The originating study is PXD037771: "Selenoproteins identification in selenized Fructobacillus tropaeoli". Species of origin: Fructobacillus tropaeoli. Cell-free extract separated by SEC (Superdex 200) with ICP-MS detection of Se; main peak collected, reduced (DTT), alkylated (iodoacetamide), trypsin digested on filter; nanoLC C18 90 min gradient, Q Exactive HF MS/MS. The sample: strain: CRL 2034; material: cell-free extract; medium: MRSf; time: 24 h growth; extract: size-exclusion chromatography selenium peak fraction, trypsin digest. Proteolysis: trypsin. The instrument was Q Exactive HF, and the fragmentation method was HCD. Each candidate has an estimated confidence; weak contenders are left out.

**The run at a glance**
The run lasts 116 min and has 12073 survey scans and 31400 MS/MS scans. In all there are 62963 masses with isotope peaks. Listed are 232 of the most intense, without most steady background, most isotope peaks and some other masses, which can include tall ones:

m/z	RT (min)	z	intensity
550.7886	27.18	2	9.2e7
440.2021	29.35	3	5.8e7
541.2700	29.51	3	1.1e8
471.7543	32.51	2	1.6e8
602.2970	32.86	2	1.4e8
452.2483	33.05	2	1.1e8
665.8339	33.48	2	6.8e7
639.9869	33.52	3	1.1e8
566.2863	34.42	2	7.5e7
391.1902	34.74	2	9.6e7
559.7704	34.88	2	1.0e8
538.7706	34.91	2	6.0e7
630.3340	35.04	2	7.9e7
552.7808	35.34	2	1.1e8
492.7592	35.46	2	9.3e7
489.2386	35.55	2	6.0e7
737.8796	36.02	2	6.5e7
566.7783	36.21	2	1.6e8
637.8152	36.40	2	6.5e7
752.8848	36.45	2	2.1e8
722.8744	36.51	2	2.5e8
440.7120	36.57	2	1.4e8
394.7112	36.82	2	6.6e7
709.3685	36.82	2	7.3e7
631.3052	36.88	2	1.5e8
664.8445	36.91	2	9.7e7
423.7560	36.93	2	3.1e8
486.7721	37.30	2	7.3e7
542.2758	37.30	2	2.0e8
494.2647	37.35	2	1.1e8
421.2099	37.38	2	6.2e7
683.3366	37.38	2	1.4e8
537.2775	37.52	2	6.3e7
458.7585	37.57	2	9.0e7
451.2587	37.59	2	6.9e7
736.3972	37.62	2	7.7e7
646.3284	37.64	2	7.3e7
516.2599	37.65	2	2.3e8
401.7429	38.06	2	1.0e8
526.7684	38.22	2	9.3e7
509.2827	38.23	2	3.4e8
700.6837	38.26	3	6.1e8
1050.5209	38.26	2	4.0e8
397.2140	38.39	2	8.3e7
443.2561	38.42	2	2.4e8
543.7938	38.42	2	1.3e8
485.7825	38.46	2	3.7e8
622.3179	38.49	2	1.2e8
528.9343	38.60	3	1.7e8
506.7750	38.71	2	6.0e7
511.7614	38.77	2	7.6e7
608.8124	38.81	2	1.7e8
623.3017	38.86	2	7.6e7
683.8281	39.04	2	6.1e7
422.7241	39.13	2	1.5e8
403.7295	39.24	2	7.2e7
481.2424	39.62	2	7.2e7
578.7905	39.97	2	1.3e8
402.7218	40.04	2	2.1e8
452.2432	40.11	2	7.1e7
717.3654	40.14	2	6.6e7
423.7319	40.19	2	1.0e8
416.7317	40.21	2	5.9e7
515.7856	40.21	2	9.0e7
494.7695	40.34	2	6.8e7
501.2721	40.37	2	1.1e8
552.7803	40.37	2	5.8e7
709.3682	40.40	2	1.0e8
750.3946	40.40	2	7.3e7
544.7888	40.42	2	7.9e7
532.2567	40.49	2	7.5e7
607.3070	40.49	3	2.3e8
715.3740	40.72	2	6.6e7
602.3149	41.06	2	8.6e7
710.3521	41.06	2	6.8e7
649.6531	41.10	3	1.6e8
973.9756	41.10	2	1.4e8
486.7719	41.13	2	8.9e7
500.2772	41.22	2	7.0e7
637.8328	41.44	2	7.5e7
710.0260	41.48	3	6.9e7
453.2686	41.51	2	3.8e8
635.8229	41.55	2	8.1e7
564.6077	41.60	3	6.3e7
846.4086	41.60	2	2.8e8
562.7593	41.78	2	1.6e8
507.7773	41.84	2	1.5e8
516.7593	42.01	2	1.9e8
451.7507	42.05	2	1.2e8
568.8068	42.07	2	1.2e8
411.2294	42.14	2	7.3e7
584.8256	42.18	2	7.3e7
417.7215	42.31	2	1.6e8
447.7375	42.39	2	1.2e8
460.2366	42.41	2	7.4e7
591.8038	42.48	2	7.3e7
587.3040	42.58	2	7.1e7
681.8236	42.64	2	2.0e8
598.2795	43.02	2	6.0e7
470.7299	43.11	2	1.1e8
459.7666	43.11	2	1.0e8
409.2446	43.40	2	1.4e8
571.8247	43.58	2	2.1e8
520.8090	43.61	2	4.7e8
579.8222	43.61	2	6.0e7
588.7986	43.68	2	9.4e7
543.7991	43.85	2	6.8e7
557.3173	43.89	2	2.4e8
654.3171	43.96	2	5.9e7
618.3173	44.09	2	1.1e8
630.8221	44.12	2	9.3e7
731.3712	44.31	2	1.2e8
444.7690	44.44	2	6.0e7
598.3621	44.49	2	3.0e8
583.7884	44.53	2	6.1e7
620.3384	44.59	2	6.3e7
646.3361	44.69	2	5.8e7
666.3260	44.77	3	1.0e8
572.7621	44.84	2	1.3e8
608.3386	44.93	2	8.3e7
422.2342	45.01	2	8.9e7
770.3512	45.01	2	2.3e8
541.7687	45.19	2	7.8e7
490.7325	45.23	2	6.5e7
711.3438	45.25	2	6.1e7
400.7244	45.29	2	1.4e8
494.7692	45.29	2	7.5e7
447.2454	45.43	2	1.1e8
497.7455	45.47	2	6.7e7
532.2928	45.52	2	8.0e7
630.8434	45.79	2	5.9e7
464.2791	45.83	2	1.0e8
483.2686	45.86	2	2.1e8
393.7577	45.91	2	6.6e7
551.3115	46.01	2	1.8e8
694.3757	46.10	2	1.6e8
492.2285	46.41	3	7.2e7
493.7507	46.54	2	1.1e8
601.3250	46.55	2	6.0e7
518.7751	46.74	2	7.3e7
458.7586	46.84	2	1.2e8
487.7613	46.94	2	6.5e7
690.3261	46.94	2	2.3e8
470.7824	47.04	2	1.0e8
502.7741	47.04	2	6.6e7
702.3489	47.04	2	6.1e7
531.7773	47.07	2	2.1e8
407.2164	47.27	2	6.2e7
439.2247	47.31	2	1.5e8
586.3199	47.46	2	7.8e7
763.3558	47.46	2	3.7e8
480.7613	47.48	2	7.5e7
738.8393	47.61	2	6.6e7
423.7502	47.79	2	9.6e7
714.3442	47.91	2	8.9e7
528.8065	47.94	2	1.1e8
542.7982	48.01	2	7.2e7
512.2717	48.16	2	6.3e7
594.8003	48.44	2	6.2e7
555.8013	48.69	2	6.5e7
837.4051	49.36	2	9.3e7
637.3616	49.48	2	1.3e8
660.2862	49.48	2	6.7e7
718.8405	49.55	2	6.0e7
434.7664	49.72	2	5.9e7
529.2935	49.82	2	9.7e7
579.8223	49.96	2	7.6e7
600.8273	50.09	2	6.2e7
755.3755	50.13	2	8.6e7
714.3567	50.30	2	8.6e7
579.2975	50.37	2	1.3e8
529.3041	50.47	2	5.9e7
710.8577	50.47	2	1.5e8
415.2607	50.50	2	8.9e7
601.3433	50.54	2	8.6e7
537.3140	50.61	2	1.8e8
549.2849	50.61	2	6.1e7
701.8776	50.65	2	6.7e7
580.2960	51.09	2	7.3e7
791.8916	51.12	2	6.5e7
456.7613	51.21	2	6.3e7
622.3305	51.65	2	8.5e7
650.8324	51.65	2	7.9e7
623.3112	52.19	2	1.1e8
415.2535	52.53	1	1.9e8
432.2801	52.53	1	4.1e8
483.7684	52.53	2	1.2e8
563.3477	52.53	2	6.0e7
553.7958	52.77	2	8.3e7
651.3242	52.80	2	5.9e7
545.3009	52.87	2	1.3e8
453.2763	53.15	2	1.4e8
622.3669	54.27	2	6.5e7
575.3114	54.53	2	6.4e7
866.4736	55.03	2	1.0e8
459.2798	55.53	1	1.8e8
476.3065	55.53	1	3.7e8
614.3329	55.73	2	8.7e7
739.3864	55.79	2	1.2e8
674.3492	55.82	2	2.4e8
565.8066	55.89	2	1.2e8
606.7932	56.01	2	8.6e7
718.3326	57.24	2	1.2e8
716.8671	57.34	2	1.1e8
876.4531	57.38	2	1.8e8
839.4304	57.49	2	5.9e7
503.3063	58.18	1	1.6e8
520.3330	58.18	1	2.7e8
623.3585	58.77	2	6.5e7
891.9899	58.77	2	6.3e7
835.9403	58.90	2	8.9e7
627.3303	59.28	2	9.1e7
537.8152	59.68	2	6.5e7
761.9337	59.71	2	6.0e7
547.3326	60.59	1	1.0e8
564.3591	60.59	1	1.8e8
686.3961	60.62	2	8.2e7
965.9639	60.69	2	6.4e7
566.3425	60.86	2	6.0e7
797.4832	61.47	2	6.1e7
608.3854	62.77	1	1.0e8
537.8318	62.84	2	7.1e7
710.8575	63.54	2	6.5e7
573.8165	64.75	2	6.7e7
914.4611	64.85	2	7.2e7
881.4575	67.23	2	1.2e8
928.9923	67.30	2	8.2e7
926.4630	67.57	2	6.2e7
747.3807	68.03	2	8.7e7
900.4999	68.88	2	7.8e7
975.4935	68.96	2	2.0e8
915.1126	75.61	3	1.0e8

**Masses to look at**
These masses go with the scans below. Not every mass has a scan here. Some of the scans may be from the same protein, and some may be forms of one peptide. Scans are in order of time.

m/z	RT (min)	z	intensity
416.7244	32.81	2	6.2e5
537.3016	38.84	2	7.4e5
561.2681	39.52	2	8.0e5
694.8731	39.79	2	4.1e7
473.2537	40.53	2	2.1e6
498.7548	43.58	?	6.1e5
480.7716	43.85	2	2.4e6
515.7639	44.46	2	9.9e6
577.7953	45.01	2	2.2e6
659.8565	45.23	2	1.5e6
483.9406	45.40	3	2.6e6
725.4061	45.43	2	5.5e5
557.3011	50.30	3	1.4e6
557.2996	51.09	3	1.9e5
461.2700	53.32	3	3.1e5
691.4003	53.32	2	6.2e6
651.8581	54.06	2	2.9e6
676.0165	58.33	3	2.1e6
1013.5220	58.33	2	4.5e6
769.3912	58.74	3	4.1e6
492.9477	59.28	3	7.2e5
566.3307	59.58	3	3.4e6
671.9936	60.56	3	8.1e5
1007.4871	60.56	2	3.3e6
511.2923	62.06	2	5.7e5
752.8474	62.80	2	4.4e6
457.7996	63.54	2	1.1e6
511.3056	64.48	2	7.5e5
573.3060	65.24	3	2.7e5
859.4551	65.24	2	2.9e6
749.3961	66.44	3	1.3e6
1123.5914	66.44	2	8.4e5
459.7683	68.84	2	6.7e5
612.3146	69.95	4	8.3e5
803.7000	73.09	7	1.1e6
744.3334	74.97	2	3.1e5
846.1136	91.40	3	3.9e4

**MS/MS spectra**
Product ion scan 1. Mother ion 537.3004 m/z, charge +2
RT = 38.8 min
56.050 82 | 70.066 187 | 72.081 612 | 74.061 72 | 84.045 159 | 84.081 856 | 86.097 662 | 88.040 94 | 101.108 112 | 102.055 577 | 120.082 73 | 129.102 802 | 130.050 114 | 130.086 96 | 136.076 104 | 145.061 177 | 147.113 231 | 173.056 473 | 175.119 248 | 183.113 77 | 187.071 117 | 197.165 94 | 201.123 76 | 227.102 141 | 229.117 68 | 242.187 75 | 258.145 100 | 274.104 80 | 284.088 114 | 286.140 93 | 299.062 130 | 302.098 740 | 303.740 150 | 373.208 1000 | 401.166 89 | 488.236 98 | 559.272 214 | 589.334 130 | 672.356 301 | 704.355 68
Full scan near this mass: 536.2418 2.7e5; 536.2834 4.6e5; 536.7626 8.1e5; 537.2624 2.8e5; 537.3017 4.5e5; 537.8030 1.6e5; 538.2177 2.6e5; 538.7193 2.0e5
Proposed peptide: KLQDSVLDR (prob. 99%)
From: ribose-phosphate diphosphokinase (FTRO_0012140, A0A3F3HBU3)
Ions assigned: 84.081 immonium K-NH3; 86.097 immonium L/I; 72.081 immonium V; 175.119 y1; 84.045 immonium Q-NH3; 589.334 y5; 101.108 a1; 88.040 immonium D; 242.187 b2; 704.355 y6

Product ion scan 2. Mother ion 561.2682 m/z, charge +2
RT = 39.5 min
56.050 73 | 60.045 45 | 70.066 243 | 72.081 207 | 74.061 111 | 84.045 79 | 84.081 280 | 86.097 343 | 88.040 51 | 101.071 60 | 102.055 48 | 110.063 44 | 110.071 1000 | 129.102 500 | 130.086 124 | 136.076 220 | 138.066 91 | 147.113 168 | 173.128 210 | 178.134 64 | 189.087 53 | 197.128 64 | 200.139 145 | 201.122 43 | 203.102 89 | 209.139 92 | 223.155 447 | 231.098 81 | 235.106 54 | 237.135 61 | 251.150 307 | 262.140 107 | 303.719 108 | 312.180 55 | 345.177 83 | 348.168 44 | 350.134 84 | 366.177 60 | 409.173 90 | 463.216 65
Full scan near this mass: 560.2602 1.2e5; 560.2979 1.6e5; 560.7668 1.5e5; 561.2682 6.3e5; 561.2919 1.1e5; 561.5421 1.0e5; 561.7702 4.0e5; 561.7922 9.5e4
Proposed peptide: HLDYALM[Oxidation]DK (prob. 99%)
From: P-type Cu(+) transporter (FTRO_0100060, A0A3F3HHY2)
Ions assigned: 110.071 immonium H; 129.102 y1-H2O; 223.155 a2; 86.097 immonium L/I; 251.150 b2; 84.081 immonium K-NH3; 136.076 immonium Y; 147.113 y1; 130.086 y1-NH3; 262.140 y2; 409.173 y3; 350.134 internal-DYA; 345.177 y3-CH4SO; 463.216 internal-LDYA; 366.177 b3; 235.106 internal-YA; 88.040 immonium D; 348.168 b3-H2O

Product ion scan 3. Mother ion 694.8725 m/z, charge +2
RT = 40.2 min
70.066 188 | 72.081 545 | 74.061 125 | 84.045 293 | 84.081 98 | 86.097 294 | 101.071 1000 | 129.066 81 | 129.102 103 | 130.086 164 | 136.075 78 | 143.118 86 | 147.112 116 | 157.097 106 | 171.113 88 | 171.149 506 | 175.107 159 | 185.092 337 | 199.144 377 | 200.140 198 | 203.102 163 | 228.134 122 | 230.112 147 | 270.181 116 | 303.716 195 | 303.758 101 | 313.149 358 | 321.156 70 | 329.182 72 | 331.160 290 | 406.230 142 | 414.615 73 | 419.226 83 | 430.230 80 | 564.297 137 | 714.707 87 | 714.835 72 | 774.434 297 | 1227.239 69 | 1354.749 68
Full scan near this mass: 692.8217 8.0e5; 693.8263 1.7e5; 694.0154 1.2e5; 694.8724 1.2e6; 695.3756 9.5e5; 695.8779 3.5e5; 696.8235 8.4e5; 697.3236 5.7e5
Proposed peptide: TTQVANPISASTAK (prob. 99%)
From: Cell division protein FtsI [Peptidoglycan synthetase] (FTRO_0012680, A0A3F3GWW0)
Ions assigned: 101.071 immonium Q; 72.081 immonium V; 313.149 b3-H2O; 185.092 b2-H2O; 774.434 y8; 86.097 immonium L/I; 84.045 immonium Q-NH3; 331.160 b3; 200.140 y2-H2O; 70.066 immonium P; 130.086 y1-NH3; 203.102 b2; 175.107 a2; 230.112 internal-TQ; 406.230 y4; 564.297 y6; 74.061 a1; 228.134 internal-QV; 147.112 y1; 129.102 y1-H2O; 84.081 immonium K-NH3; 171.113 internal-VA; 143.118 internal-VA-CO; 430.230 b4; 329.182 internal-TQV

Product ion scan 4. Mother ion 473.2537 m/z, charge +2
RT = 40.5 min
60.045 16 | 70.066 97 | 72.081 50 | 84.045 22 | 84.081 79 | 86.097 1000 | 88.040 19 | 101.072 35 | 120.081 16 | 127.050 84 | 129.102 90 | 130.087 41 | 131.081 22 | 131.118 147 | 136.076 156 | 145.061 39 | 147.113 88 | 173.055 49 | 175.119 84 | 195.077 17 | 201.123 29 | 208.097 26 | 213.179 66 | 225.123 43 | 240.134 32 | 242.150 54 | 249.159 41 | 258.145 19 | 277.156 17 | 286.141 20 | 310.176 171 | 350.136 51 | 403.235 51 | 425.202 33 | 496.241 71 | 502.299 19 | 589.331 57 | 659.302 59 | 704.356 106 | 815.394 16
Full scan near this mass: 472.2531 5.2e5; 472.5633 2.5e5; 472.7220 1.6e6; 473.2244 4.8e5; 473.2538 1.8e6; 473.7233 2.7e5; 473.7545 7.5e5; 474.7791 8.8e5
Relative to scan 1, this peptide measures about 128.09 Da lighter. Shared peaks include that scan's y1, y5 and y6.
Proposed peptide: LQDSVLDR (prob. 99%)
From: ribose-phosphate diphosphokinase (FTRO_0012140, A0A3F3HBU3)
Ions assigned: 86.097 immonium L/I; 704.356 y6; 175.119 y1; 589.331 y5; 242.150 b2; 403.235 y3; 72.081 immonium V; 225.123 b2-NH3; 101.072 immonium Q; 84.045 immonium Q-NH3; 88.040 immonium D; 502.299 y4; 815.394 y7-NH3; 60.045 immonium S
Further peaks fit a co-eluting peptide: GDLYADYK (2+, m/z 472.72): 147.113 y1; 173.055 b2; 286.141 b3; 310.176 y2; 425.202 y3; 496.241 y4; 659.302 y5

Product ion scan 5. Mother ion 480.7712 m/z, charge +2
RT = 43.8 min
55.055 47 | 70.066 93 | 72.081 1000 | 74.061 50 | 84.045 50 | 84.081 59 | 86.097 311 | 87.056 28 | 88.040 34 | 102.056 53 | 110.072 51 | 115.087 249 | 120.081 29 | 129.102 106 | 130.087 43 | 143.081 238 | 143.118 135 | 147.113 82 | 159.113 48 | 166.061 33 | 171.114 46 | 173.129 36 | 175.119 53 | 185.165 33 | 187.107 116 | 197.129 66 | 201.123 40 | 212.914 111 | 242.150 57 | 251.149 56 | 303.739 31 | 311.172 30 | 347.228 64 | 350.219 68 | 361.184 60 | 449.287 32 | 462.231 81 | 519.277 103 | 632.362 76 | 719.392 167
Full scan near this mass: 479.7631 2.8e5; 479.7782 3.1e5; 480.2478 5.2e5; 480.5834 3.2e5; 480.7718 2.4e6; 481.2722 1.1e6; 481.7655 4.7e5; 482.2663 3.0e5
Proposed peptide: AAVSLGDSIK (prob. 99%)
From: P-type Cu(+) transporter (FTRO_0100060, A0A3F3HHY2)
Ions assigned: 72.081 immonium V; 86.097 immonium L/I; 115.087 a2; 143.081 b2; 719.392 y7; 143.118 internal-AV-CO; 187.107 internal-VS; 129.102 y1-H2O; 519.277 y5; 147.113 y1; 632.362 y6; 347.228 y3; 84.081 immonium K-NH3; 242.150 b3; 159.113 internal-VS-CO; 171.114 internal-AV; 130.087 y1-NH3; 201.123 internal-SL; 173.129 internal-SL-CO; 88.040 immonium D; 311.172 b4-H2O

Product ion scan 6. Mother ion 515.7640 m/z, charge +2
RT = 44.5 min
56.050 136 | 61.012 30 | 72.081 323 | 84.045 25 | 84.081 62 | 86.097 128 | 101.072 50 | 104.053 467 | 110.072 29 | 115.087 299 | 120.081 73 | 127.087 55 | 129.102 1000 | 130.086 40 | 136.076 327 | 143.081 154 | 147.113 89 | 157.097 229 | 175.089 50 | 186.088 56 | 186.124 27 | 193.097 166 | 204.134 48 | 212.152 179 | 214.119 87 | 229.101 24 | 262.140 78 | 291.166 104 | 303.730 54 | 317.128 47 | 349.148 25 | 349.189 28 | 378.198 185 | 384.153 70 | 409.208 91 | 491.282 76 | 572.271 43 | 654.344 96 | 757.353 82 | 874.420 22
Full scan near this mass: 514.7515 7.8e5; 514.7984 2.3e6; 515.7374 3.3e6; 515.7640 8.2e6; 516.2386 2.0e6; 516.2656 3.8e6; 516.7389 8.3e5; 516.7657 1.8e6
Proposed peptide: GVGYYLSSGK (prob. 99%)
From: Transcriptional regulatory protein WalR (FTRO_0080290, A0A3F3HB24)
Ions assigned: 129.102 a2; 136.076 immonium Y; 72.081 immonium V; 157.097 b2; 378.198 y4; 86.097 immonium L/I; 291.166 y3; 654.344 y6; 409.208 y7^2; 147.113 y1; 214.119 b3; 491.282 y5; 384.153 internal-GYY; 84.081 immonium K-NH3; 204.134 y2; 130.086 y1-NH3; 186.124 a3

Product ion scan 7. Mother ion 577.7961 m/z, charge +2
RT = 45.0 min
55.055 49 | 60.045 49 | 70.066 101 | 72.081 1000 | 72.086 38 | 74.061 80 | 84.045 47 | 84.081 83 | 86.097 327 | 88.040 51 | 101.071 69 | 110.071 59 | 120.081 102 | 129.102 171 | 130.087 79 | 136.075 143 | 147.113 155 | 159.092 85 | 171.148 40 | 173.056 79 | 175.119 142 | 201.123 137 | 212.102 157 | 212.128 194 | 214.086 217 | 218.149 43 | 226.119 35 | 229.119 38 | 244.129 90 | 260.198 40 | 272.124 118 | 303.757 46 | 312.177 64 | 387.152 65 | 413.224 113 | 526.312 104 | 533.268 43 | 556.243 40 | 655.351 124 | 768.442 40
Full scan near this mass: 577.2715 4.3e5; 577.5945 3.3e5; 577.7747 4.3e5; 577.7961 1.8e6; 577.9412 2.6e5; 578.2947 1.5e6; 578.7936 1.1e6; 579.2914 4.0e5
Proposed peptide: DGVDLELTHR (prob. 99%)
From: Transcriptional regulatory protein WalR (FTRO_0080290, A0A3F3HB24)
Ions assigned: 72.081 immonium V; 86.097 immonium L/I; 175.119 y1; 201.123 internal-DL-CO; 655.351 y5; 272.124 b3; 413.224 y3; 526.312 y4; 244.129 a3; 74.061 immonium T; 173.056 b2; 387.152 b4; 312.177 y2; 110.071 immonium H; 88.040 a1; 84.045 immonium E-H2O; 768.442 y6; 229.119 internal-DL

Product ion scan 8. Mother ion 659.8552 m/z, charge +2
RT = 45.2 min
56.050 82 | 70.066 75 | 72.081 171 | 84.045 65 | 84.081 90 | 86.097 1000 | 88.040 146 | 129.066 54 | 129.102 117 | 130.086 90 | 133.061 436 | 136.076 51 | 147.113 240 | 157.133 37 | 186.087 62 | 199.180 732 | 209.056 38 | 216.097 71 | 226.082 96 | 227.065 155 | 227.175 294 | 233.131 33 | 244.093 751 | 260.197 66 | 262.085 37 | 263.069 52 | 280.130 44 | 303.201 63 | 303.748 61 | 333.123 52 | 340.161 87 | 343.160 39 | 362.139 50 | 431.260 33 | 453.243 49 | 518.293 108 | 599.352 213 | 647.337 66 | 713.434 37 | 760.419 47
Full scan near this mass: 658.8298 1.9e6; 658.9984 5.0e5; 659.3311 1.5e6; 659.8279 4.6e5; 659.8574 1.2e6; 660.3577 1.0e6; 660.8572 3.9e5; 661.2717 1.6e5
Proposed peptide: LIANM[Oxidation]LESQGVK (prob. 99%)
From: ribose-phosphate diphosphokinase (FTRO_0012140, A0A3F3HBU3)
Ions assigned: 86.097 immonium L/I; 199.180 a2; 227.175 b2; 147.113 y1; 72.081 immonium V; 129.102 y1-H2O; 518.293 y5; 84.081 immonium K-NH3; 130.086 y1-NH3; 216.097 internal-SQ; 647.337 y6; 84.045 immonium E-H2O; 303.201 y3; 186.087 internal-AN; 333.123 internal-ANM[Oxidation]; 760.419 y7; 262.085 internal-NM[Oxidation]; 431.260 y4

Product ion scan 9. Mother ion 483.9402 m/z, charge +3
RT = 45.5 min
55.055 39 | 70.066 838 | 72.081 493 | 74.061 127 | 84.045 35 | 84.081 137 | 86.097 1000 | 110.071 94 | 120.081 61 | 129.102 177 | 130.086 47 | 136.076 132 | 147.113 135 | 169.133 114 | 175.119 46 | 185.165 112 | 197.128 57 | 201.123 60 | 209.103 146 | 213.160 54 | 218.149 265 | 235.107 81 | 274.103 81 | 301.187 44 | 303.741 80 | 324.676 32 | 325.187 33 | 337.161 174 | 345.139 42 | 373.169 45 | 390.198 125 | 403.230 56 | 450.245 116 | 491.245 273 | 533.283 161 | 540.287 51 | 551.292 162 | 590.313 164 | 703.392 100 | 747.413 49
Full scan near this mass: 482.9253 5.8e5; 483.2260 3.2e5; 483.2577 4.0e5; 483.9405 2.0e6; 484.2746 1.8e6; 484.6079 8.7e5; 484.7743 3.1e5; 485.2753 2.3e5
Proposed peptide: AHQITPVLVTGDAK (prob. 99%)
From: P-type Cu(+) transporter (FTRO_0100060, A0A3F3HHY2)
Ions assigned: 86.097 immonium L/I; 70.066 immonium P; 72.081 immonium V; 491.245 y5; 218.149 y2; 129.102 y1-H2O; 337.161 b3; 590.313 y6; 551.292 b5; 533.283 b5-H2O; 209.103 b2; 84.081 immonium K-NH3; 147.113 y1; 74.061 y1^2; 390.198 y4; 450.245 b4; 169.133 internal-PV-CO; 185.165 internal-VL-CO; 703.392 y7; 110.071 immonium H; 274.103 internal-TGD; 201.123 y2-NH3; 197.128 internal-PV; 213.160 internal-VL; 747.413 b7; 130.086 y1-NH3; 373.169 y4-NH3; 345.139 internal-TGDA; 84.045 immonium Q-NH3; 324.676 b6^2

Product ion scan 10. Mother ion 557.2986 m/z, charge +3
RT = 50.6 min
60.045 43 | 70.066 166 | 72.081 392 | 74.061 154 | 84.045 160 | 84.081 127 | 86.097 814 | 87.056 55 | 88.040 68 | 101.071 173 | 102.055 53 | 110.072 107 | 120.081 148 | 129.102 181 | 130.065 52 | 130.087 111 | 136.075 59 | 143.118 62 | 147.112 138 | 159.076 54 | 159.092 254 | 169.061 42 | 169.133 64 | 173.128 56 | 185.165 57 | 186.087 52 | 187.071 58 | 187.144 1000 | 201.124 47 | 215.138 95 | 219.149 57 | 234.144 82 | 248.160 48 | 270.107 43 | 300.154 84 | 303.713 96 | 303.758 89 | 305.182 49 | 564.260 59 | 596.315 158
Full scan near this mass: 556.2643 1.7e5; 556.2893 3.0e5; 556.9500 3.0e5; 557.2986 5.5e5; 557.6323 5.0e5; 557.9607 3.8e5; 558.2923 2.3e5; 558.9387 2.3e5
Proposed peptide: TIDALATHAVLSGDASK (prob. 90%)
From: ribose-phosphate diphosphokinase (FTRO_0012140, A0A3F3HBU3)
Ions assigned: 187.144 a2; 86.097 immonium L/I; 72.081 immonium V; 129.102 y1-H2O; 74.061 y1^2; 147.112 y1; 84.081 immonium K-NH3; 130.087 y1-NH3; 110.072 immonium H; 215.138 b2; 300.154 internal-IDA; 234.144 y2; 88.040 immonium D; 564.260 y6; 187.071 internal-DA; 173.128 internal-LS-CO; 159.076 internal-AS; 305.182 y3; 201.124 internal-LS; 60.045 immonium S

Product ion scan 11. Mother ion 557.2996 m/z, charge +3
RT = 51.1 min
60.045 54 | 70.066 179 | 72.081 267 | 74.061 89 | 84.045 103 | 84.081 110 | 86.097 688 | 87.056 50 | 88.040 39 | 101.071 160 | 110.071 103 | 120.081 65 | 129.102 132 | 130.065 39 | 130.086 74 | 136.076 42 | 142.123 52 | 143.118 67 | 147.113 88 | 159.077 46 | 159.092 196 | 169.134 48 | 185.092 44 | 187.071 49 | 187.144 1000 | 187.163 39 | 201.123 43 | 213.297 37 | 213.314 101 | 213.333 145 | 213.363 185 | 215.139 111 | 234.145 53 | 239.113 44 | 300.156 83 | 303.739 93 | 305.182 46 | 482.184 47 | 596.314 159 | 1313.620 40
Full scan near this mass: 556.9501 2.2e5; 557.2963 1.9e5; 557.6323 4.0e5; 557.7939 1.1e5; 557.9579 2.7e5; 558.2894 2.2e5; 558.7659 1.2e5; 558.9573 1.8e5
Same precursor as scan 10 and at about the same time. Shared peaks include that scan's b2, y1, y1^2, y2 and y3.
Proposed peptide: TIDALATHAVLSGDASK (prob. 90%)
From: ribose-phosphate diphosphokinase (FTRO_0012140, A0A3F3HBU3)
Ions assigned: 187.144 a2; 86.097 immonium L/I; 72.081 immonium V; 129.102 y1-H2O; 215.139 b2; 84.081 immonium K-NH3; 110.071 immonium H; 74.061 y1^2; 147.113 y1; 300.156 internal-IDA; 130.086 y1-NH3; 60.045 immonium S; 234.145 y2; 187.071 internal-DA; 159.077 internal-AS; 305.182 y3; 239.113 internal-TH; 201.123 internal-LS; 88.040 immonium D

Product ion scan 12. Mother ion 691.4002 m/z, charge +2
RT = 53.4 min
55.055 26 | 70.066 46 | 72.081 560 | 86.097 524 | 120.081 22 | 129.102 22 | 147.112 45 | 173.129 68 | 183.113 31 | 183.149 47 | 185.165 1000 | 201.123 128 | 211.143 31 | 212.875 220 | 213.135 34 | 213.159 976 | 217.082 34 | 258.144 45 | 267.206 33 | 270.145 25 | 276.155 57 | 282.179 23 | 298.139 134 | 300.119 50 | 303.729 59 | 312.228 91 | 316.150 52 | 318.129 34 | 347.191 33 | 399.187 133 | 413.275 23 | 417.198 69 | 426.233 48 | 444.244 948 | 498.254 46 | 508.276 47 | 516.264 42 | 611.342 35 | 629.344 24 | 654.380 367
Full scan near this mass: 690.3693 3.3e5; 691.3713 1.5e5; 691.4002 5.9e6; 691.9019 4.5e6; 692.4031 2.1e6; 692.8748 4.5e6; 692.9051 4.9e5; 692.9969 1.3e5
Proposed peptide: VIVTDTVPIPAEK (prob. 99%)
From: ribose-phosphate diphosphokinase (FTRO_0012140, A0A3F3HBU3)
Ions assigned: 185.165 a2; 213.159 b2; 444.244 y4; 72.081 immonium V; 86.097 immonium L/I; 654.380 y6; 298.139 internal-PAE; 201.123 internal-VT; 312.228 b3; 417.198 internal-VTDT; 173.129 internal-VT-CO; 276.155 y2; 316.150 internal-VTD; 300.119 internal-TDT-H2O; 426.233 y4-H2O; 183.149 internal-PI-CO; 508.276 internal-PIPAE; 70.066 immonium P; 147.112 y1; 258.144 y2-H2O; 611.342 b6-H2O; 217.082 internal-TD; 318.129 internal-TDT; 347.191 y3; 211.143 internal-PI; 183.113 internal-VT-H2O; 629.344 b6; 282.179 internal-IPA; 413.275 b4; 129.102 y1-H2O

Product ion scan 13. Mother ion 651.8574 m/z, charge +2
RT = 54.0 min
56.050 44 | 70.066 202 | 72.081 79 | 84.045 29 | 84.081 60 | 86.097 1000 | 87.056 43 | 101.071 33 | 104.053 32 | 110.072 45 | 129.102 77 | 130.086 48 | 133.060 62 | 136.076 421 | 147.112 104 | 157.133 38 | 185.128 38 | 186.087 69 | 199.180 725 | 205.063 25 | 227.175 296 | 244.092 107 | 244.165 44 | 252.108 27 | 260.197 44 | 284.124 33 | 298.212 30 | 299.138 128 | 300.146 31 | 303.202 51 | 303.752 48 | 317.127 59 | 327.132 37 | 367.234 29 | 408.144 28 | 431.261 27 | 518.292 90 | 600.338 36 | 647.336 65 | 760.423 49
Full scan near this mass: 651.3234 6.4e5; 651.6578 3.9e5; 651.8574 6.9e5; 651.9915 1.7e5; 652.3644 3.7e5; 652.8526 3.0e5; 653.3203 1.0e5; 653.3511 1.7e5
Compared with scan 8, this peptide measures about 16.00 Da lighter. Shared peaks include that scan's b2, y1, y3, y4, y5, y6 and y7.
Proposed peptide: LIANMLESQGVK (prob. 99%)
From: ribose-phosphate diphosphokinase (FTRO_0012140, A0A3F3HBU3)
Ions assigned: 86.097 immonium L/I; 199.180 a2; 227.175 b2; 147.112 y1; 518.292 y5; 72.081 immonium V; 129.102 y1-H2O; 186.087 internal-AN; 647.336 y6; 84.081 immonium K-NH3; 317.127 internal-ANM; 303.202 y3; 760.423 y7; 130.086 y1-NH3; 87.056 immonium N; 185.128 internal-IA; 157.133 internal-IA-CO; 101.071 immonium Q; 104.053 immonium M; 298.212 b3; 84.045 immonium E-H2O; 431.261 y4

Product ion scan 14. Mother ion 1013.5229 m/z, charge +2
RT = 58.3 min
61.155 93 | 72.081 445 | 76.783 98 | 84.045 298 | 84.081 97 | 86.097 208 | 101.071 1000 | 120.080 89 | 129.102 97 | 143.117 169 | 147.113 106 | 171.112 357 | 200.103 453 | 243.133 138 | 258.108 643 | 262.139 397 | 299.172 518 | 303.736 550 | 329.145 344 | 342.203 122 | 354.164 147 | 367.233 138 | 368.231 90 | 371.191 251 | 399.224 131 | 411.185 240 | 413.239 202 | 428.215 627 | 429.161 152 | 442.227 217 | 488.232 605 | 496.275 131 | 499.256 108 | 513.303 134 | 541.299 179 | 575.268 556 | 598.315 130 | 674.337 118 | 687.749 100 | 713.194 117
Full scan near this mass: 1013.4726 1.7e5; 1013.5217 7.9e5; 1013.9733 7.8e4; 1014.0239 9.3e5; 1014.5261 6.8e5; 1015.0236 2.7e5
Proposed peptide: VAQELGIDVVQAEVSPEDK (prob. 99%)
From: P-type Cu(+) transporter (FTRO_0100060, A0A3F3HHY2)
Ions assigned: 101.071 immonium Q; 258.108 internal-QE; 428.215 b4; 488.232 y4; 575.268 y5; 299.172 b3; 200.103 internal-AQ; 72.081 immonium V; 262.139 y2; 171.112 b2; 329.145 internal-AQE; 84.045 immonium E-H2O; 371.191 internal-QEL; 411.185 b4-NH3; 442.227 internal-AQEL; 86.097 immonium L/I; 413.239 internal-ELGI; 541.299 b5; 143.117 a2; 429.161 internal-SPED; 243.133 internal-EL; 513.303 a5; 399.224 internal-LGID; 598.315 b6; 674.337 y6; 147.113 y1; 84.081 immonium K-NH3; 129.102 y1-H2O

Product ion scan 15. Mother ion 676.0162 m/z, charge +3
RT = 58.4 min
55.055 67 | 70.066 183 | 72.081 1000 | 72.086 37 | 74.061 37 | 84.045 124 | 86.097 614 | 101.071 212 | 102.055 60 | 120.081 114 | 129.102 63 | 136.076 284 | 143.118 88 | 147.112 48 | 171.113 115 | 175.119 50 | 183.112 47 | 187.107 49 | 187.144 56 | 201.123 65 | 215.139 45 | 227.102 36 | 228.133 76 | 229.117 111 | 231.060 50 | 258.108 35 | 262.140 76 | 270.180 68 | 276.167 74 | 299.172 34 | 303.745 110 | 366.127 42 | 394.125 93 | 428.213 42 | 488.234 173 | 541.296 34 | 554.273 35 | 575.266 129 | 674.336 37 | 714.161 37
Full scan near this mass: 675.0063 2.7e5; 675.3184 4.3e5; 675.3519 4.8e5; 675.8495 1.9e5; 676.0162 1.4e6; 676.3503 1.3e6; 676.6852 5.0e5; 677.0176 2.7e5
Same neutral mass as scan 14, in a different charge state and at about the same time. Shared peaks include scan 14's b3, b4, b5, y1, y2, y4, y5 and y6.
Proposed peptide: VAQELGIDVVQAEVSPEDK (prob. 99%)
From: P-type Cu(+) transporter (FTRO_0100060, A0A3F3HHY2)
Ions assigned: 72.081 immonium V; 86.097 immonium L/I; 101.071 immonium Q; 70.066 immonium P; 488.234 y4; 575.266 y5; 84.045 immonium E-H2O; 171.113 b2; 229.117 internal-ID; 143.118 a2; 228.133 internal-VQ; 262.140 y2; 201.123 internal-ID-CO; 129.102 y1-H2O; 102.055 immonium E; 187.107 internal-VS; 147.112 y1; 428.213 b4; 674.336 y6; 74.061 y1^2; 227.102 internal-PE; 258.108 internal-QE; 299.172 b3; 541.296 b5

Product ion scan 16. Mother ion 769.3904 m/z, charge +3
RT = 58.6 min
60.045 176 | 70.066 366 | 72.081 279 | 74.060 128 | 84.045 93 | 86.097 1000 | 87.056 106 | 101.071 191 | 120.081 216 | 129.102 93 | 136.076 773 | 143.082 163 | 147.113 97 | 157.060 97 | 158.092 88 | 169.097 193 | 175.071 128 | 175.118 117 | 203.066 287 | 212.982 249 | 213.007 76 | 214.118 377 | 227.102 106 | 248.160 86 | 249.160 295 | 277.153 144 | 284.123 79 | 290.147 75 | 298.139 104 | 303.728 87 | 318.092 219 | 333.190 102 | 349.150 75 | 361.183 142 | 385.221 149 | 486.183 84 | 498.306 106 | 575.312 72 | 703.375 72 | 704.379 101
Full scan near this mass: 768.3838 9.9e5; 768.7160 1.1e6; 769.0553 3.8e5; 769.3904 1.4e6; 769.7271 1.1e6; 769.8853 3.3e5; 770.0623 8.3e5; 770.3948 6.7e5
Proposed peptide: SDDPAVNQEDIQLGNLVIHTK (prob. 90%)
From: Transcriptional regulatory protein WalR (FTRO_0080290, A0A3F3HB24)
Ions assigned: 86.097 immonium L/I; 214.118 internal-VN; 70.066 immonium P; 203.066 b2; 72.081 immonium V; 318.092 b3; 169.097 internal-PA; 101.071 immonium Q; 60.045 a1; 385.221 y3; 74.060 y1^2; 175.071 a2; 498.306 y4; 87.056 immonium N; 147.113 y1; 84.045 immonium E-H2O; 129.102 y1-H2O; 248.160 y2; 486.183 b5; 284.123 internal-DPA

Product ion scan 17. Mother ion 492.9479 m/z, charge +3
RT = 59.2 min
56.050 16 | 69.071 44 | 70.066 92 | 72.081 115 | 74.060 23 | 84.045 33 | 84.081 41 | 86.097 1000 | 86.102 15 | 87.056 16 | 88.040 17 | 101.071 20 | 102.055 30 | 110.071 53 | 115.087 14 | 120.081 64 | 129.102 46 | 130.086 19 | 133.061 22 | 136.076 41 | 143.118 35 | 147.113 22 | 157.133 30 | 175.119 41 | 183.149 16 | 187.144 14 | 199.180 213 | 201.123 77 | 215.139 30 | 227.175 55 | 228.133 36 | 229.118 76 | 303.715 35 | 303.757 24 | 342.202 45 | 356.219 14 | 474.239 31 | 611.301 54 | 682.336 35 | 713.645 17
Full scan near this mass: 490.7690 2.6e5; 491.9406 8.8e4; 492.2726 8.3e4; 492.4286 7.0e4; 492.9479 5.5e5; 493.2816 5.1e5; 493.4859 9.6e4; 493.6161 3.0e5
Proposed peptide: IIDLINLAHNANR (prob. 99%)
From: P-type Cu(+) transporter (FTRO_0100060, A0A3F3HHY2)
Ions assigned: 86.097 immonium L/I; 199.180 a2; 201.123 internal-ID-CO; 229.118 internal-ID; 227.175 b2; 611.301 y5; 110.071 immonium H; 342.202 b3; 175.119 y1; 228.133 internal-IN; 682.336 y6; 474.239 y4; 88.040 immonium D; 87.056 immonium N

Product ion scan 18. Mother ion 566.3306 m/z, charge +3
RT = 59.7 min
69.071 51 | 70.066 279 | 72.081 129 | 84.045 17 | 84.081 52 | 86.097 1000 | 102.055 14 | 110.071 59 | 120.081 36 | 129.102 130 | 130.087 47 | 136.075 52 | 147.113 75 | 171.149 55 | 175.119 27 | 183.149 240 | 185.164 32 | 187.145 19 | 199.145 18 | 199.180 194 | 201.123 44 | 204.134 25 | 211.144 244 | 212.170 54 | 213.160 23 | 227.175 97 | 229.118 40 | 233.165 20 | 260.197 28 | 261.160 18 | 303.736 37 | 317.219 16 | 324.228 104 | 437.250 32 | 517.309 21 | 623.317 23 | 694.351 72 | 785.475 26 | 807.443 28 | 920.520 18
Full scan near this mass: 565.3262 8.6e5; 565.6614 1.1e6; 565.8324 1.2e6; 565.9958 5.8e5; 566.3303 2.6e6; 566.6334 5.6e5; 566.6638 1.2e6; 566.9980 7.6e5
Proposed peptide: ILVVDDEKPISDIIK (prob. 90%)
From: Transcriptional regulatory protein WalR (FTRO_0080290, A0A3F3HB24)
Ions assigned: 86.097 immonium L/I; 70.066 immonium P; 211.144 internal-PI; 183.149 internal-PI-CO; 199.180 a2; 129.102 y1-H2O; 72.081 immonium V; 227.175 b2; 147.113 y1; 171.149 internal-VV-CO; 84.081 immonium K-NH3; 130.087 y1-NH3; 201.123 internal-IS; 229.118 internal-DI; 185.164 internal-LV-CO; 260.197 y2; 785.475 y7; 213.160 internal-LV; 187.145 y3^2; 199.145 internal-VV; 84.045 immonium E-H2O; 102.055 immonium E

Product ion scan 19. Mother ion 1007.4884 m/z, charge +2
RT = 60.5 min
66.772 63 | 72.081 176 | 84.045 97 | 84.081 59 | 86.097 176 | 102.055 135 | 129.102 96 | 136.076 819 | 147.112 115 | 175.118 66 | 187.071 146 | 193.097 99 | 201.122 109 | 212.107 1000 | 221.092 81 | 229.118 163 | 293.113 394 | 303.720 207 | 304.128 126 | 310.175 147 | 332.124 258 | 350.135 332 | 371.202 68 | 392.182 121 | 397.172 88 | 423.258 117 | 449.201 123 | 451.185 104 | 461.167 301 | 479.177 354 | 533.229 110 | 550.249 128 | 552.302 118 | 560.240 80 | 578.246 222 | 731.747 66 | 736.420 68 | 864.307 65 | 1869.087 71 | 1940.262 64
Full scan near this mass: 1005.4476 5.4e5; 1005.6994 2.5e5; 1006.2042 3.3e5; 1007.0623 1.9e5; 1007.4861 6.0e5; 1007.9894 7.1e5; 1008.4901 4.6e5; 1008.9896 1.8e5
Proposed peptide: EGYEVVTAGDGAEALELYK (prob. 99%)
From: Transcriptional regulatory protein WalR (FTRO_0080290, A0A3F3HB24)
Ions assigned: 136.076 immonium Y; 293.113 internal-YE; 479.177 b4; 350.135 b3; 461.167 b4-H2O; 332.124 b3-H2O; 578.246 b5; 72.081 immonium V; 86.097 immonium L/I; 229.118 internal-EV; 310.175 y2; 187.071 b2; 102.055 a1; 550.249 a5; 449.201 internal-GYEV; 392.182 internal-YEV; 552.302 y4; 423.258 y3; 147.112 y1; 201.122 internal-VT; 451.185 a4; 193.097 internal-GY-CO; 84.045 immonium E-H2O; 129.102 y1-H2O; 221.092 internal-GY; 560.240 b5-H2O; 736.420 y6; 84.081 immonium K-NH3

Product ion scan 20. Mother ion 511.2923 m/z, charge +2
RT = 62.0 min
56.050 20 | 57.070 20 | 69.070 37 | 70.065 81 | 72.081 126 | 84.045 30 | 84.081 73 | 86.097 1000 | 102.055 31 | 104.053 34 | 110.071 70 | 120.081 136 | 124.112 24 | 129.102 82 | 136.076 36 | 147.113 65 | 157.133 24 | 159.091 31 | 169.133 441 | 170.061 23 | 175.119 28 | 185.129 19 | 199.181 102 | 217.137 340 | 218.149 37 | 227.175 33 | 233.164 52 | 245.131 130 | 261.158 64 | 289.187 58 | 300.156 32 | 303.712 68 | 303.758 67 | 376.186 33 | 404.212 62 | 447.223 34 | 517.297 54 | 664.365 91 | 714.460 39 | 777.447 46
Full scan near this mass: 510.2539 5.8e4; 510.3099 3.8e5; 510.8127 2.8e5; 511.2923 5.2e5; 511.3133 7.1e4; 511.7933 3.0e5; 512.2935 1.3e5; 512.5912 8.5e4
Proposed peptide: LMIFIDAAK (prob. 99%)
From: ribose-phosphate diphosphokinase (FTRO_0012140, A0A3F3HBU3)
Ions assigned: 86.097 immonium L/I; 217.137 a2; 120.081 immonium F; 245.131 b2; 664.365 y6; 129.102 y1-H2O; 84.081 immonium K-NH3; 147.113 y1; 261.158 internal-IF; 404.212 y4; 289.187 y3; 517.297 y5; 233.164 internal-IF-CO; 777.447 y7; 218.149 y2; 104.053 immonium M; 447.223 internal-FIDA; 376.186 internal-FID; 300.156 internal-IDA

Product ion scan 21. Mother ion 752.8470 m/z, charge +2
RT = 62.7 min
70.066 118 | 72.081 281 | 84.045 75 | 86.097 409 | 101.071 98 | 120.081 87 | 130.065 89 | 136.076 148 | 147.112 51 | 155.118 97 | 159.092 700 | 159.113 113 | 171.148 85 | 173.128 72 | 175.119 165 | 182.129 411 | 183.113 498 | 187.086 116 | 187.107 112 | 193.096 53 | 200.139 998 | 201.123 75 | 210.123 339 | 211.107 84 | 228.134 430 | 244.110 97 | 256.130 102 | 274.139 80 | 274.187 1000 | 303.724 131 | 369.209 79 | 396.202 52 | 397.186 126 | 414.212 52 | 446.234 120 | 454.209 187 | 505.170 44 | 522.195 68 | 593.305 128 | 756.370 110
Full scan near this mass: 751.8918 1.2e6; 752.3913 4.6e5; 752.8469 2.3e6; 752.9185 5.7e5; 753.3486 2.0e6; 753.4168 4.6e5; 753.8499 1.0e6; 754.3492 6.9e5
Proposed peptide: QVWGYDYFGDVR (prob. 99%)
From: Transcriptional regulatory protein WalR (FTRO_0080290, A0A3F3HB24)
Ions assigned: 274.187 y2; 200.139 a2; 159.092 immonium W; 228.134 b2; 210.123 b2-H2O; 72.081 immonium V; 454.209 b4-NH3; 175.119 y1; 136.076 immonium Y; 593.305 y5; 397.186 b3-NH3; 446.234 y4; 756.370 y6; 101.071 a1; 244.110 internal-WG; 120.081 immonium F; 211.107 b2-NH3; 84.045 immonium Q-NH3; 522.195 internal-WGYD; 414.212 b3; 396.202 b3-H2O

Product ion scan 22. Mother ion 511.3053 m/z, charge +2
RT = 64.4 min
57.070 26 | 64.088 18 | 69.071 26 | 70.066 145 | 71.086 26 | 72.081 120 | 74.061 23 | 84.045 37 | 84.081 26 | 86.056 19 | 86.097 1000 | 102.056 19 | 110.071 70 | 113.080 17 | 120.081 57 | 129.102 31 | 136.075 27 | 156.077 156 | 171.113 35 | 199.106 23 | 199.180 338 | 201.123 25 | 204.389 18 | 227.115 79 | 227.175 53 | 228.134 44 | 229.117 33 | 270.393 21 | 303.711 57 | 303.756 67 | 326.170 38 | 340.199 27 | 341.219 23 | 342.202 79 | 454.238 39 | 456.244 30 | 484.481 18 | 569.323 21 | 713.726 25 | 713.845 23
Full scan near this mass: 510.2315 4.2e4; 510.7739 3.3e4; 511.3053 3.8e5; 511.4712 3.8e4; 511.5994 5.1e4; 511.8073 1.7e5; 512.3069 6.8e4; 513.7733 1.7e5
Compared with scan 17, the neutral mass is about 455.23 Da lighter. The peaks in common include that scan's b2 and b3. Shifted by that mass: scan 17's y5 to 156.077 (y1 here), y6 to 227.115 (y2 here).
Proposed peptide: IIDLINLAH (prob. 99%)
From: P-type Cu(+) transporter (FTRO_0100060, A0A3F3HHY2)
Ions assigned: 86.097 immonium L/I; 199.180 a2; 156.077 y1; 227.115 y2; 342.202 b3; 110.071 immonium H; 227.175 b2; 228.134 internal-IN; 454.238 y4; 229.117 internal-ID; 456.244 internal-DLIN; 340.199 y3; 201.123 internal-ID-CO; 341.219 internal-LIN

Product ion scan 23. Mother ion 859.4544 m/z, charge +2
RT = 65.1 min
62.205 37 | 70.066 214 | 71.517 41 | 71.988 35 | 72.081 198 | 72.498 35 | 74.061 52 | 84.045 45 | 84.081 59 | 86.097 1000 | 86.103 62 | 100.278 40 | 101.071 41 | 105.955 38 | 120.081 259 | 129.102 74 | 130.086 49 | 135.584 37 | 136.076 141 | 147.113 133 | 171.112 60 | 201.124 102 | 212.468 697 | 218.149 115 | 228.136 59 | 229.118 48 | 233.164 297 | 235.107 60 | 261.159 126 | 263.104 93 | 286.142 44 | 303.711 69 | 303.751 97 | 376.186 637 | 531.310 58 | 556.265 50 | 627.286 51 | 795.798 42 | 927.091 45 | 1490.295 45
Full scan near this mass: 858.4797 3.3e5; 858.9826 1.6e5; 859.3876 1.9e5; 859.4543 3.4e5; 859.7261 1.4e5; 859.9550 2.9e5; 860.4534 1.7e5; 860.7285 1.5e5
Proposed peptide: LFDLGTNPDLTEAIAK (prob. 90%)
From: ribose-phosphate diphosphokinase (FTRO_0012140, A0A3F3HBU3)
Ions assigned: 86.097 immonium L/I; 376.186 b3; 233.164 a2; 120.081 immonium F; 70.066 immonium P; 147.113 y1; 261.159 b2; 218.149 y2; 201.124 y2-NH3; 263.104 internal-FD; 129.102 y1-H2O; 235.107 internal-FD-CO; 171.112 internal-LG; 84.081 immonium K-NH3; 531.310 y5; 74.061 immonium T; 130.086 y1-NH3; 229.118 internal-DL; 84.045 immonium E-H2O

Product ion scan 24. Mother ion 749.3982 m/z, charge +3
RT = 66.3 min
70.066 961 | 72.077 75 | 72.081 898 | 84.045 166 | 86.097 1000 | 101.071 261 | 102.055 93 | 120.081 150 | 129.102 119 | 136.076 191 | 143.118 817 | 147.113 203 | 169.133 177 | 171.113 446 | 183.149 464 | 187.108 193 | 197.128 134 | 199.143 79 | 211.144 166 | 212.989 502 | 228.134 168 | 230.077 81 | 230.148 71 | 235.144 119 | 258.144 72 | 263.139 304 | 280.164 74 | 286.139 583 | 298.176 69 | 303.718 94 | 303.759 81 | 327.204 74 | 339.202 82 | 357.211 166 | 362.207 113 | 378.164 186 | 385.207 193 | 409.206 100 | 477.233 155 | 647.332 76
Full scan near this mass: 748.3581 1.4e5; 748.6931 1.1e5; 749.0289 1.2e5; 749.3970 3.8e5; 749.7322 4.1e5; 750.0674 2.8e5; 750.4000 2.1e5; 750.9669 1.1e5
Proposed peptide: GIDVYVVQPISEPVNDNFIK (prob. 90%)
From: ribose-phosphate diphosphokinase (FTRO_0012140, A0A3F3HBU3)
Ions assigned: 86.097 immonium L/I; 70.066 immonium P; 72.081 immonium V; 143.118 a2; 286.139 b3; 183.149 internal-PI-CO; 171.113 b2; 263.139 internal-VY; 101.071 immonium Q; 147.113 y1; 385.207 b4; 136.076 immonium Y; 378.164 internal-DVY; 169.133 internal-PV-CO; 228.134 internal-VQ; 357.211 a4; 211.144 internal-PI; 84.045 immonium E-H2O; 477.233 internal-DVYV; 120.081 immonium F; 197.128 internal-PV; 129.102 y1-H2O; 235.144 internal-VY-CO; 362.207 internal-VYV; 102.055 immonium E; 339.202 internal-QPI; 230.077 internal-ND; 199.143 internal-VV; 647.332 b6; 327.204 internal-VVQ; 280.164 internal-PIS-H2O; 258.144 a3; 298.176 internal-PIS

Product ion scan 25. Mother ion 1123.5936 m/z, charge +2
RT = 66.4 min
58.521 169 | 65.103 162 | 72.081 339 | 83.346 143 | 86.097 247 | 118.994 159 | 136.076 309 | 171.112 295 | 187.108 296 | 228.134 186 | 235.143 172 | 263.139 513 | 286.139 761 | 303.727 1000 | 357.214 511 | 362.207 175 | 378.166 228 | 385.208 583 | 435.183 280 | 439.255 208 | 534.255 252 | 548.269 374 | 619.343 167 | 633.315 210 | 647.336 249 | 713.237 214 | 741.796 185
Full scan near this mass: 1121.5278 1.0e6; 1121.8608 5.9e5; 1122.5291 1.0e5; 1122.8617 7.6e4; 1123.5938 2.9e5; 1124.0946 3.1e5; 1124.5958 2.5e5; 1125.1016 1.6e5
Same neutral mass as scan 24, at another charge and at about the same time. Shared peaks include that scan's b2, b3, b4 and b6.
Proposed peptide: GIDVYVVQPISEPVNDNFIK (prob. 90%)
From: ribose-phosphate diphosphokinase (FTRO_0012140, A0A3F3HBU3)
Ions assigned: 286.139 b3; 385.208 b4; 357.214 a4; 548.269 b5; 72.081 immonium V; 136.076 immonium Y; 171.112 b2; 647.336 b6; 86.097 immonium L/I; 378.166 internal-DVY; 362.207 internal-VYV; 619.343 a6

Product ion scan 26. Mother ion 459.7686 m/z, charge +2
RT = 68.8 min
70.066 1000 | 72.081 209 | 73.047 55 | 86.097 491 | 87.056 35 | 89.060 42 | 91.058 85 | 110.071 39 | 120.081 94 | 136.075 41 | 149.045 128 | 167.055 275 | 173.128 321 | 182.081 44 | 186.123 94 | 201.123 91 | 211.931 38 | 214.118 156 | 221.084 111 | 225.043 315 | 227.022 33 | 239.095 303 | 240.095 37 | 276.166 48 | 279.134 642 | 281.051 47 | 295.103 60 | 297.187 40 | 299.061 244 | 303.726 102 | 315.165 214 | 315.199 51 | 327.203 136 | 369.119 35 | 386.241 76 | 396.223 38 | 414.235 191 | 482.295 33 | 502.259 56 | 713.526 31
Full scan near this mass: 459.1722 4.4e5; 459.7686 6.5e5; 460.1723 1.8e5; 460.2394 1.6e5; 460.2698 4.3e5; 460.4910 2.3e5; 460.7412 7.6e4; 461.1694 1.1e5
Proposed peptide: SINVIIPY (prob. 95%)
From: ribose-phosphate diphosphokinase (FTRO_0012140, A0A3F3HBU3)
Ions assigned: 70.066 immonium P; 279.134 y2; 86.097 immonium L/I; 173.128 a2; 315.165 b3; 72.081 immonium V; 414.235 b4; 214.118 internal-NV; 327.203 internal-INV; 186.123 internal-NV-CO; 201.123 b2; 386.241 a4; 182.081 y1; 136.075 immonium Y; 396.223 b4-H2O; 87.056 immonium N

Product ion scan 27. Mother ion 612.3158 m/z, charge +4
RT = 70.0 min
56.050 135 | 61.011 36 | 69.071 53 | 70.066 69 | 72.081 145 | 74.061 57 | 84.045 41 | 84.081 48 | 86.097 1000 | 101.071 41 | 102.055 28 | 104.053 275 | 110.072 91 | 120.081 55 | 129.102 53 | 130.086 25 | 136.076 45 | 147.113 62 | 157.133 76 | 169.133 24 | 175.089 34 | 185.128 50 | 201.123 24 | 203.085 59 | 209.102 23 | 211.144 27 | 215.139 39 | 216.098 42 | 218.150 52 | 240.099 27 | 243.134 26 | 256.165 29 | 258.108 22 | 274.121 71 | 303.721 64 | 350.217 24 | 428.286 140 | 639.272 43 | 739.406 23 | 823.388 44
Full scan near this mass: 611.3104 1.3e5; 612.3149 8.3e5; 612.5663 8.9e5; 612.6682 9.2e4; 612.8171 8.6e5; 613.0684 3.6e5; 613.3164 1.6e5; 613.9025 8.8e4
Proposed peptide: ISDHDALAIMAALEQQSSHPLAK (prob. 90%)
From: P-type Cu(+) transporter (FTRO_0100060, A0A3F3HHY2)
Ions assigned: 86.097 immonium L/I; 104.053 immonium M; 428.286 y4; 110.072 immonium H; 157.133 internal-AL-CO; 274.121 internal-MAA; 70.066 immonium P; 147.113 y1; 203.085 internal-MA; 74.061 y1^2; 129.102 y1-H2O; 218.150 y2; 185.128 internal-AL; 84.081 immonium K-NH3; 823.388 b8; 639.272 b6; 216.098 internal-QS; 84.045 immonium E-H2O; 101.071 immonium Q; 215.139 internal-LE-CO; 175.089 internal-MA-CO; 256.165 internal-ALA; 102.055 immonium E; 211.144 internal-PL; 240.099 internal-EQ-H2O; 243.134 internal-LE; 130.086 y1-NH3; 201.123 b2; 739.406 y7; 258.108 internal-EQ

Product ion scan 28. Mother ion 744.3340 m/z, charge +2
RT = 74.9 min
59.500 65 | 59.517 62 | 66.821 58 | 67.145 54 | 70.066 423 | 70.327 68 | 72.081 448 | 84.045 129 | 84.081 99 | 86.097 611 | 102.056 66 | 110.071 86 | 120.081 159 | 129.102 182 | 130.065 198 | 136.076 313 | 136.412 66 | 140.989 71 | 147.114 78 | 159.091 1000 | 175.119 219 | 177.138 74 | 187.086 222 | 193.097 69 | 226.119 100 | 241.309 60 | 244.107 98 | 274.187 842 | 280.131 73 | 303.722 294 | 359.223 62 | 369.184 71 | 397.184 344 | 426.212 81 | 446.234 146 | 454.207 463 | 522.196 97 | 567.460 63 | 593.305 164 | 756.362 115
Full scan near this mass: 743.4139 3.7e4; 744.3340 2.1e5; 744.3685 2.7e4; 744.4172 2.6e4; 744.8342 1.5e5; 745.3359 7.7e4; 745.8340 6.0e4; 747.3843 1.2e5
Compared with scan 21, this peptide measures about 17.03 Da lighter. Shared peaks include that scan's y1, y2, y4, y5 and y6. Shifted by that mass: scan 21's b3 to 397.184.
Proposed peptide: [Gln->pyro-Glu]-QVWGYDYFGDVR (prob. 99%)
From: Transcriptional regulatory protein WalR (FTRO_0080290, A0A3F3HB24)
Ions assigned: 159.091 immonium W; 274.187 y2; 454.207 b4; 72.081 immonium V; 397.184 b3; 136.076 immonium Y; 175.119 y1; 593.305 y5; 120.081 immonium F; 446.234 y4; 84.045 a1; 756.362 y6; 244.107 internal-WG; 522.196 internal-WGYD; 426.212 a4; 193.097 b2-H2O

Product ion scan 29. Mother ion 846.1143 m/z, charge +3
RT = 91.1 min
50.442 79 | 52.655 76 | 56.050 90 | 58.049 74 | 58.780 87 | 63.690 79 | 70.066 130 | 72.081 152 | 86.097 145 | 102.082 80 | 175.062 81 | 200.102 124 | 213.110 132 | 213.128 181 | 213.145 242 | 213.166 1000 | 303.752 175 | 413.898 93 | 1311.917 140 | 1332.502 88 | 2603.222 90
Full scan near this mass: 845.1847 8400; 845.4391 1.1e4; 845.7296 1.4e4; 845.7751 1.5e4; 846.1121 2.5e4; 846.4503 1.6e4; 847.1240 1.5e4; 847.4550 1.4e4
Proposed peptide: no confident match

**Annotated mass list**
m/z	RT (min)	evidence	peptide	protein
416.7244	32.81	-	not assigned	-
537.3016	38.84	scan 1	KLQDSVLDR	ribose-phosphate diphosphokinase (A0A3F3HBU3)
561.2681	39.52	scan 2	HLDYALM[Oxidation]DK	P-type Cu(+) transporter (A0A3F3HHY2)
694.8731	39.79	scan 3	TTQVANPISASTAK	Cell division protein FtsI [Peptidoglycan synthetase] (A0A3F3GWW0)
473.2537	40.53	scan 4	LQDSVLDR	ribose-phosphate diphosphokinase (A0A3F3HBU3)
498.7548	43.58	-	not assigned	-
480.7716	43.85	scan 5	AAVSLGDSIK	P-type Cu(+) transporter (A0A3F3HHY2)
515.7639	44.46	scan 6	GVGYYLSSGK	Transcriptional regulatory protein WalR (A0A3F3HB24)
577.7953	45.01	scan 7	DGVDLELTHR	Transcriptional regulatory protein WalR (A0A3F3HB24)
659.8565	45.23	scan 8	LIANM[Oxidation]LESQGVK	ribose-phosphate diphosphokinase (A0A3F3HBU3)
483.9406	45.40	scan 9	AHQITPVLVTGDAK	P-type Cu(+) transporter (A0A3F3HHY2)
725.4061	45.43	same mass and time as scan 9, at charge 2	AHQITPVLVTGDAK	P-type Cu(+) transporter (A0A3F3HHY2)
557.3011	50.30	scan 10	TIDALATHAVLSGDASK	ribose-phosphate diphosphokinase (A0A3F3HBU3)
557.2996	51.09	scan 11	TIDALATHAVLSGDASK	ribose-phosphate diphosphokinase (A0A3F3HBU3)
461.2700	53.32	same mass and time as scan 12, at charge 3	VIVTDTVPIPAEK	ribose-phosphate diphosphokinase (A0A3F3HBU3)
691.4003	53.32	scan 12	VIVTDTVPIPAEK	ribose-phosphate diphosphokinase (A0A3F3HBU3)
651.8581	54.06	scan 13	LIANMLESQGVK	ribose-phosphate diphosphokinase (A0A3F3HBU3)
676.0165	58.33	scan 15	VAQELGIDVVQAEVSPEDK	P-type Cu(+) transporter (A0A3F3HHY2)
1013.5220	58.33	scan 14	VAQELGIDVVQAEVSPEDK	P-type Cu(+) transporter (A0A3F3HHY2)
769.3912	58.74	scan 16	SDDPAVNQEDIQLGNLVIHTK	Transcriptional regulatory protein WalR (A0A3F3HB24)
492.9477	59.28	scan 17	IIDLINLAHNANR	P-type Cu(+) transporter (A0A3F3HHY2)
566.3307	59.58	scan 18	ILVVDDEKPISDIIK	Transcriptional regulatory protein WalR (A0A3F3HB24)
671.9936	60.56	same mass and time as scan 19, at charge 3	EGYEVVTAGDGAEALELYK	Transcriptional regulatory protein WalR (A0A3F3HB24)
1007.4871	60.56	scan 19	EGYEVVTAGDGAEALELYK	Transcriptional regulatory protein WalR (A0A3F3HB24)
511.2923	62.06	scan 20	LMIFIDAAK	ribose-phosphate diphosphokinase (A0A3F3HBU3)
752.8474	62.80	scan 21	QVWGYDYFGDVR	Transcriptional regulatory protein WalR (A0A3F3HB24)
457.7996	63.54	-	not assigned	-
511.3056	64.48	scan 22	IIDLINLAH	P-type Cu(+) transporter (A0A3F3HHY2)
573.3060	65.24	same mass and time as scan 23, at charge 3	LFDLGTNPDLTEAIAK	ribose-phosphate diphosphokinase (A0A3F3HBU3)
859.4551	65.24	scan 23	LFDLGTNPDLTEAIAK	ribose-phosphate diphosphokinase (A0A3F3HBU3)
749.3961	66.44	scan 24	GIDVYVVQPISEPVNDNFIK	ribose-phosphate diphosphokinase (A0A3F3HBU3)
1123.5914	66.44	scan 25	GIDVYVVQPISEPVNDNFIK	ribose-phosphate diphosphokinase (A0A3F3HBU3)
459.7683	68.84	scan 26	SINVIIPY	ribose-phosphate diphosphokinase (A0A3F3HBU3)
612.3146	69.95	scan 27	ISDHDALAIMAALEQQSSHPLAK	P-type Cu(+) transporter (A0A3F3HHY2)
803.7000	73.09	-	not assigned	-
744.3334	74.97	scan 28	[Gln->pyro-Glu]-QVWGYDYFGDVR	Transcriptional regulatory protein WalR (A0A3F3HB24)
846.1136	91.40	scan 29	not assigned	-

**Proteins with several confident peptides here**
- Scans 1, 4, 8, 10, 11, 12, 13, 20, 23, 24, 25 and 26: 9 peptides of ribose-phosphate diphosphokinase (FTRO_0012140, A0A3F3HBU3). These scans cover residues 9-24, 53-81, 87-94, 114-125 and 243-281 of its 322 residues.
- Scans 2, 5, 9, 14, 15, 17, 22 and 27: 7 peptides of P-type Cu(+) transporter (FTRO_0100060, A0A3F3HHY2). These scans cover residues 509-517, 536-558, 629-638, 650-663, 669-687 and 745-757 of its 813 residues.
- Scans 6, 7, 16, 18, 19, 21 and 28: 6 peptides of Transcriptional regulatory protein WalR (FTRO_0080290, A0A3F3HB24). These scans cover residues 4-18, 24-42, 125-145, 152-161, 185-196 and 224-233 of its 237 residues.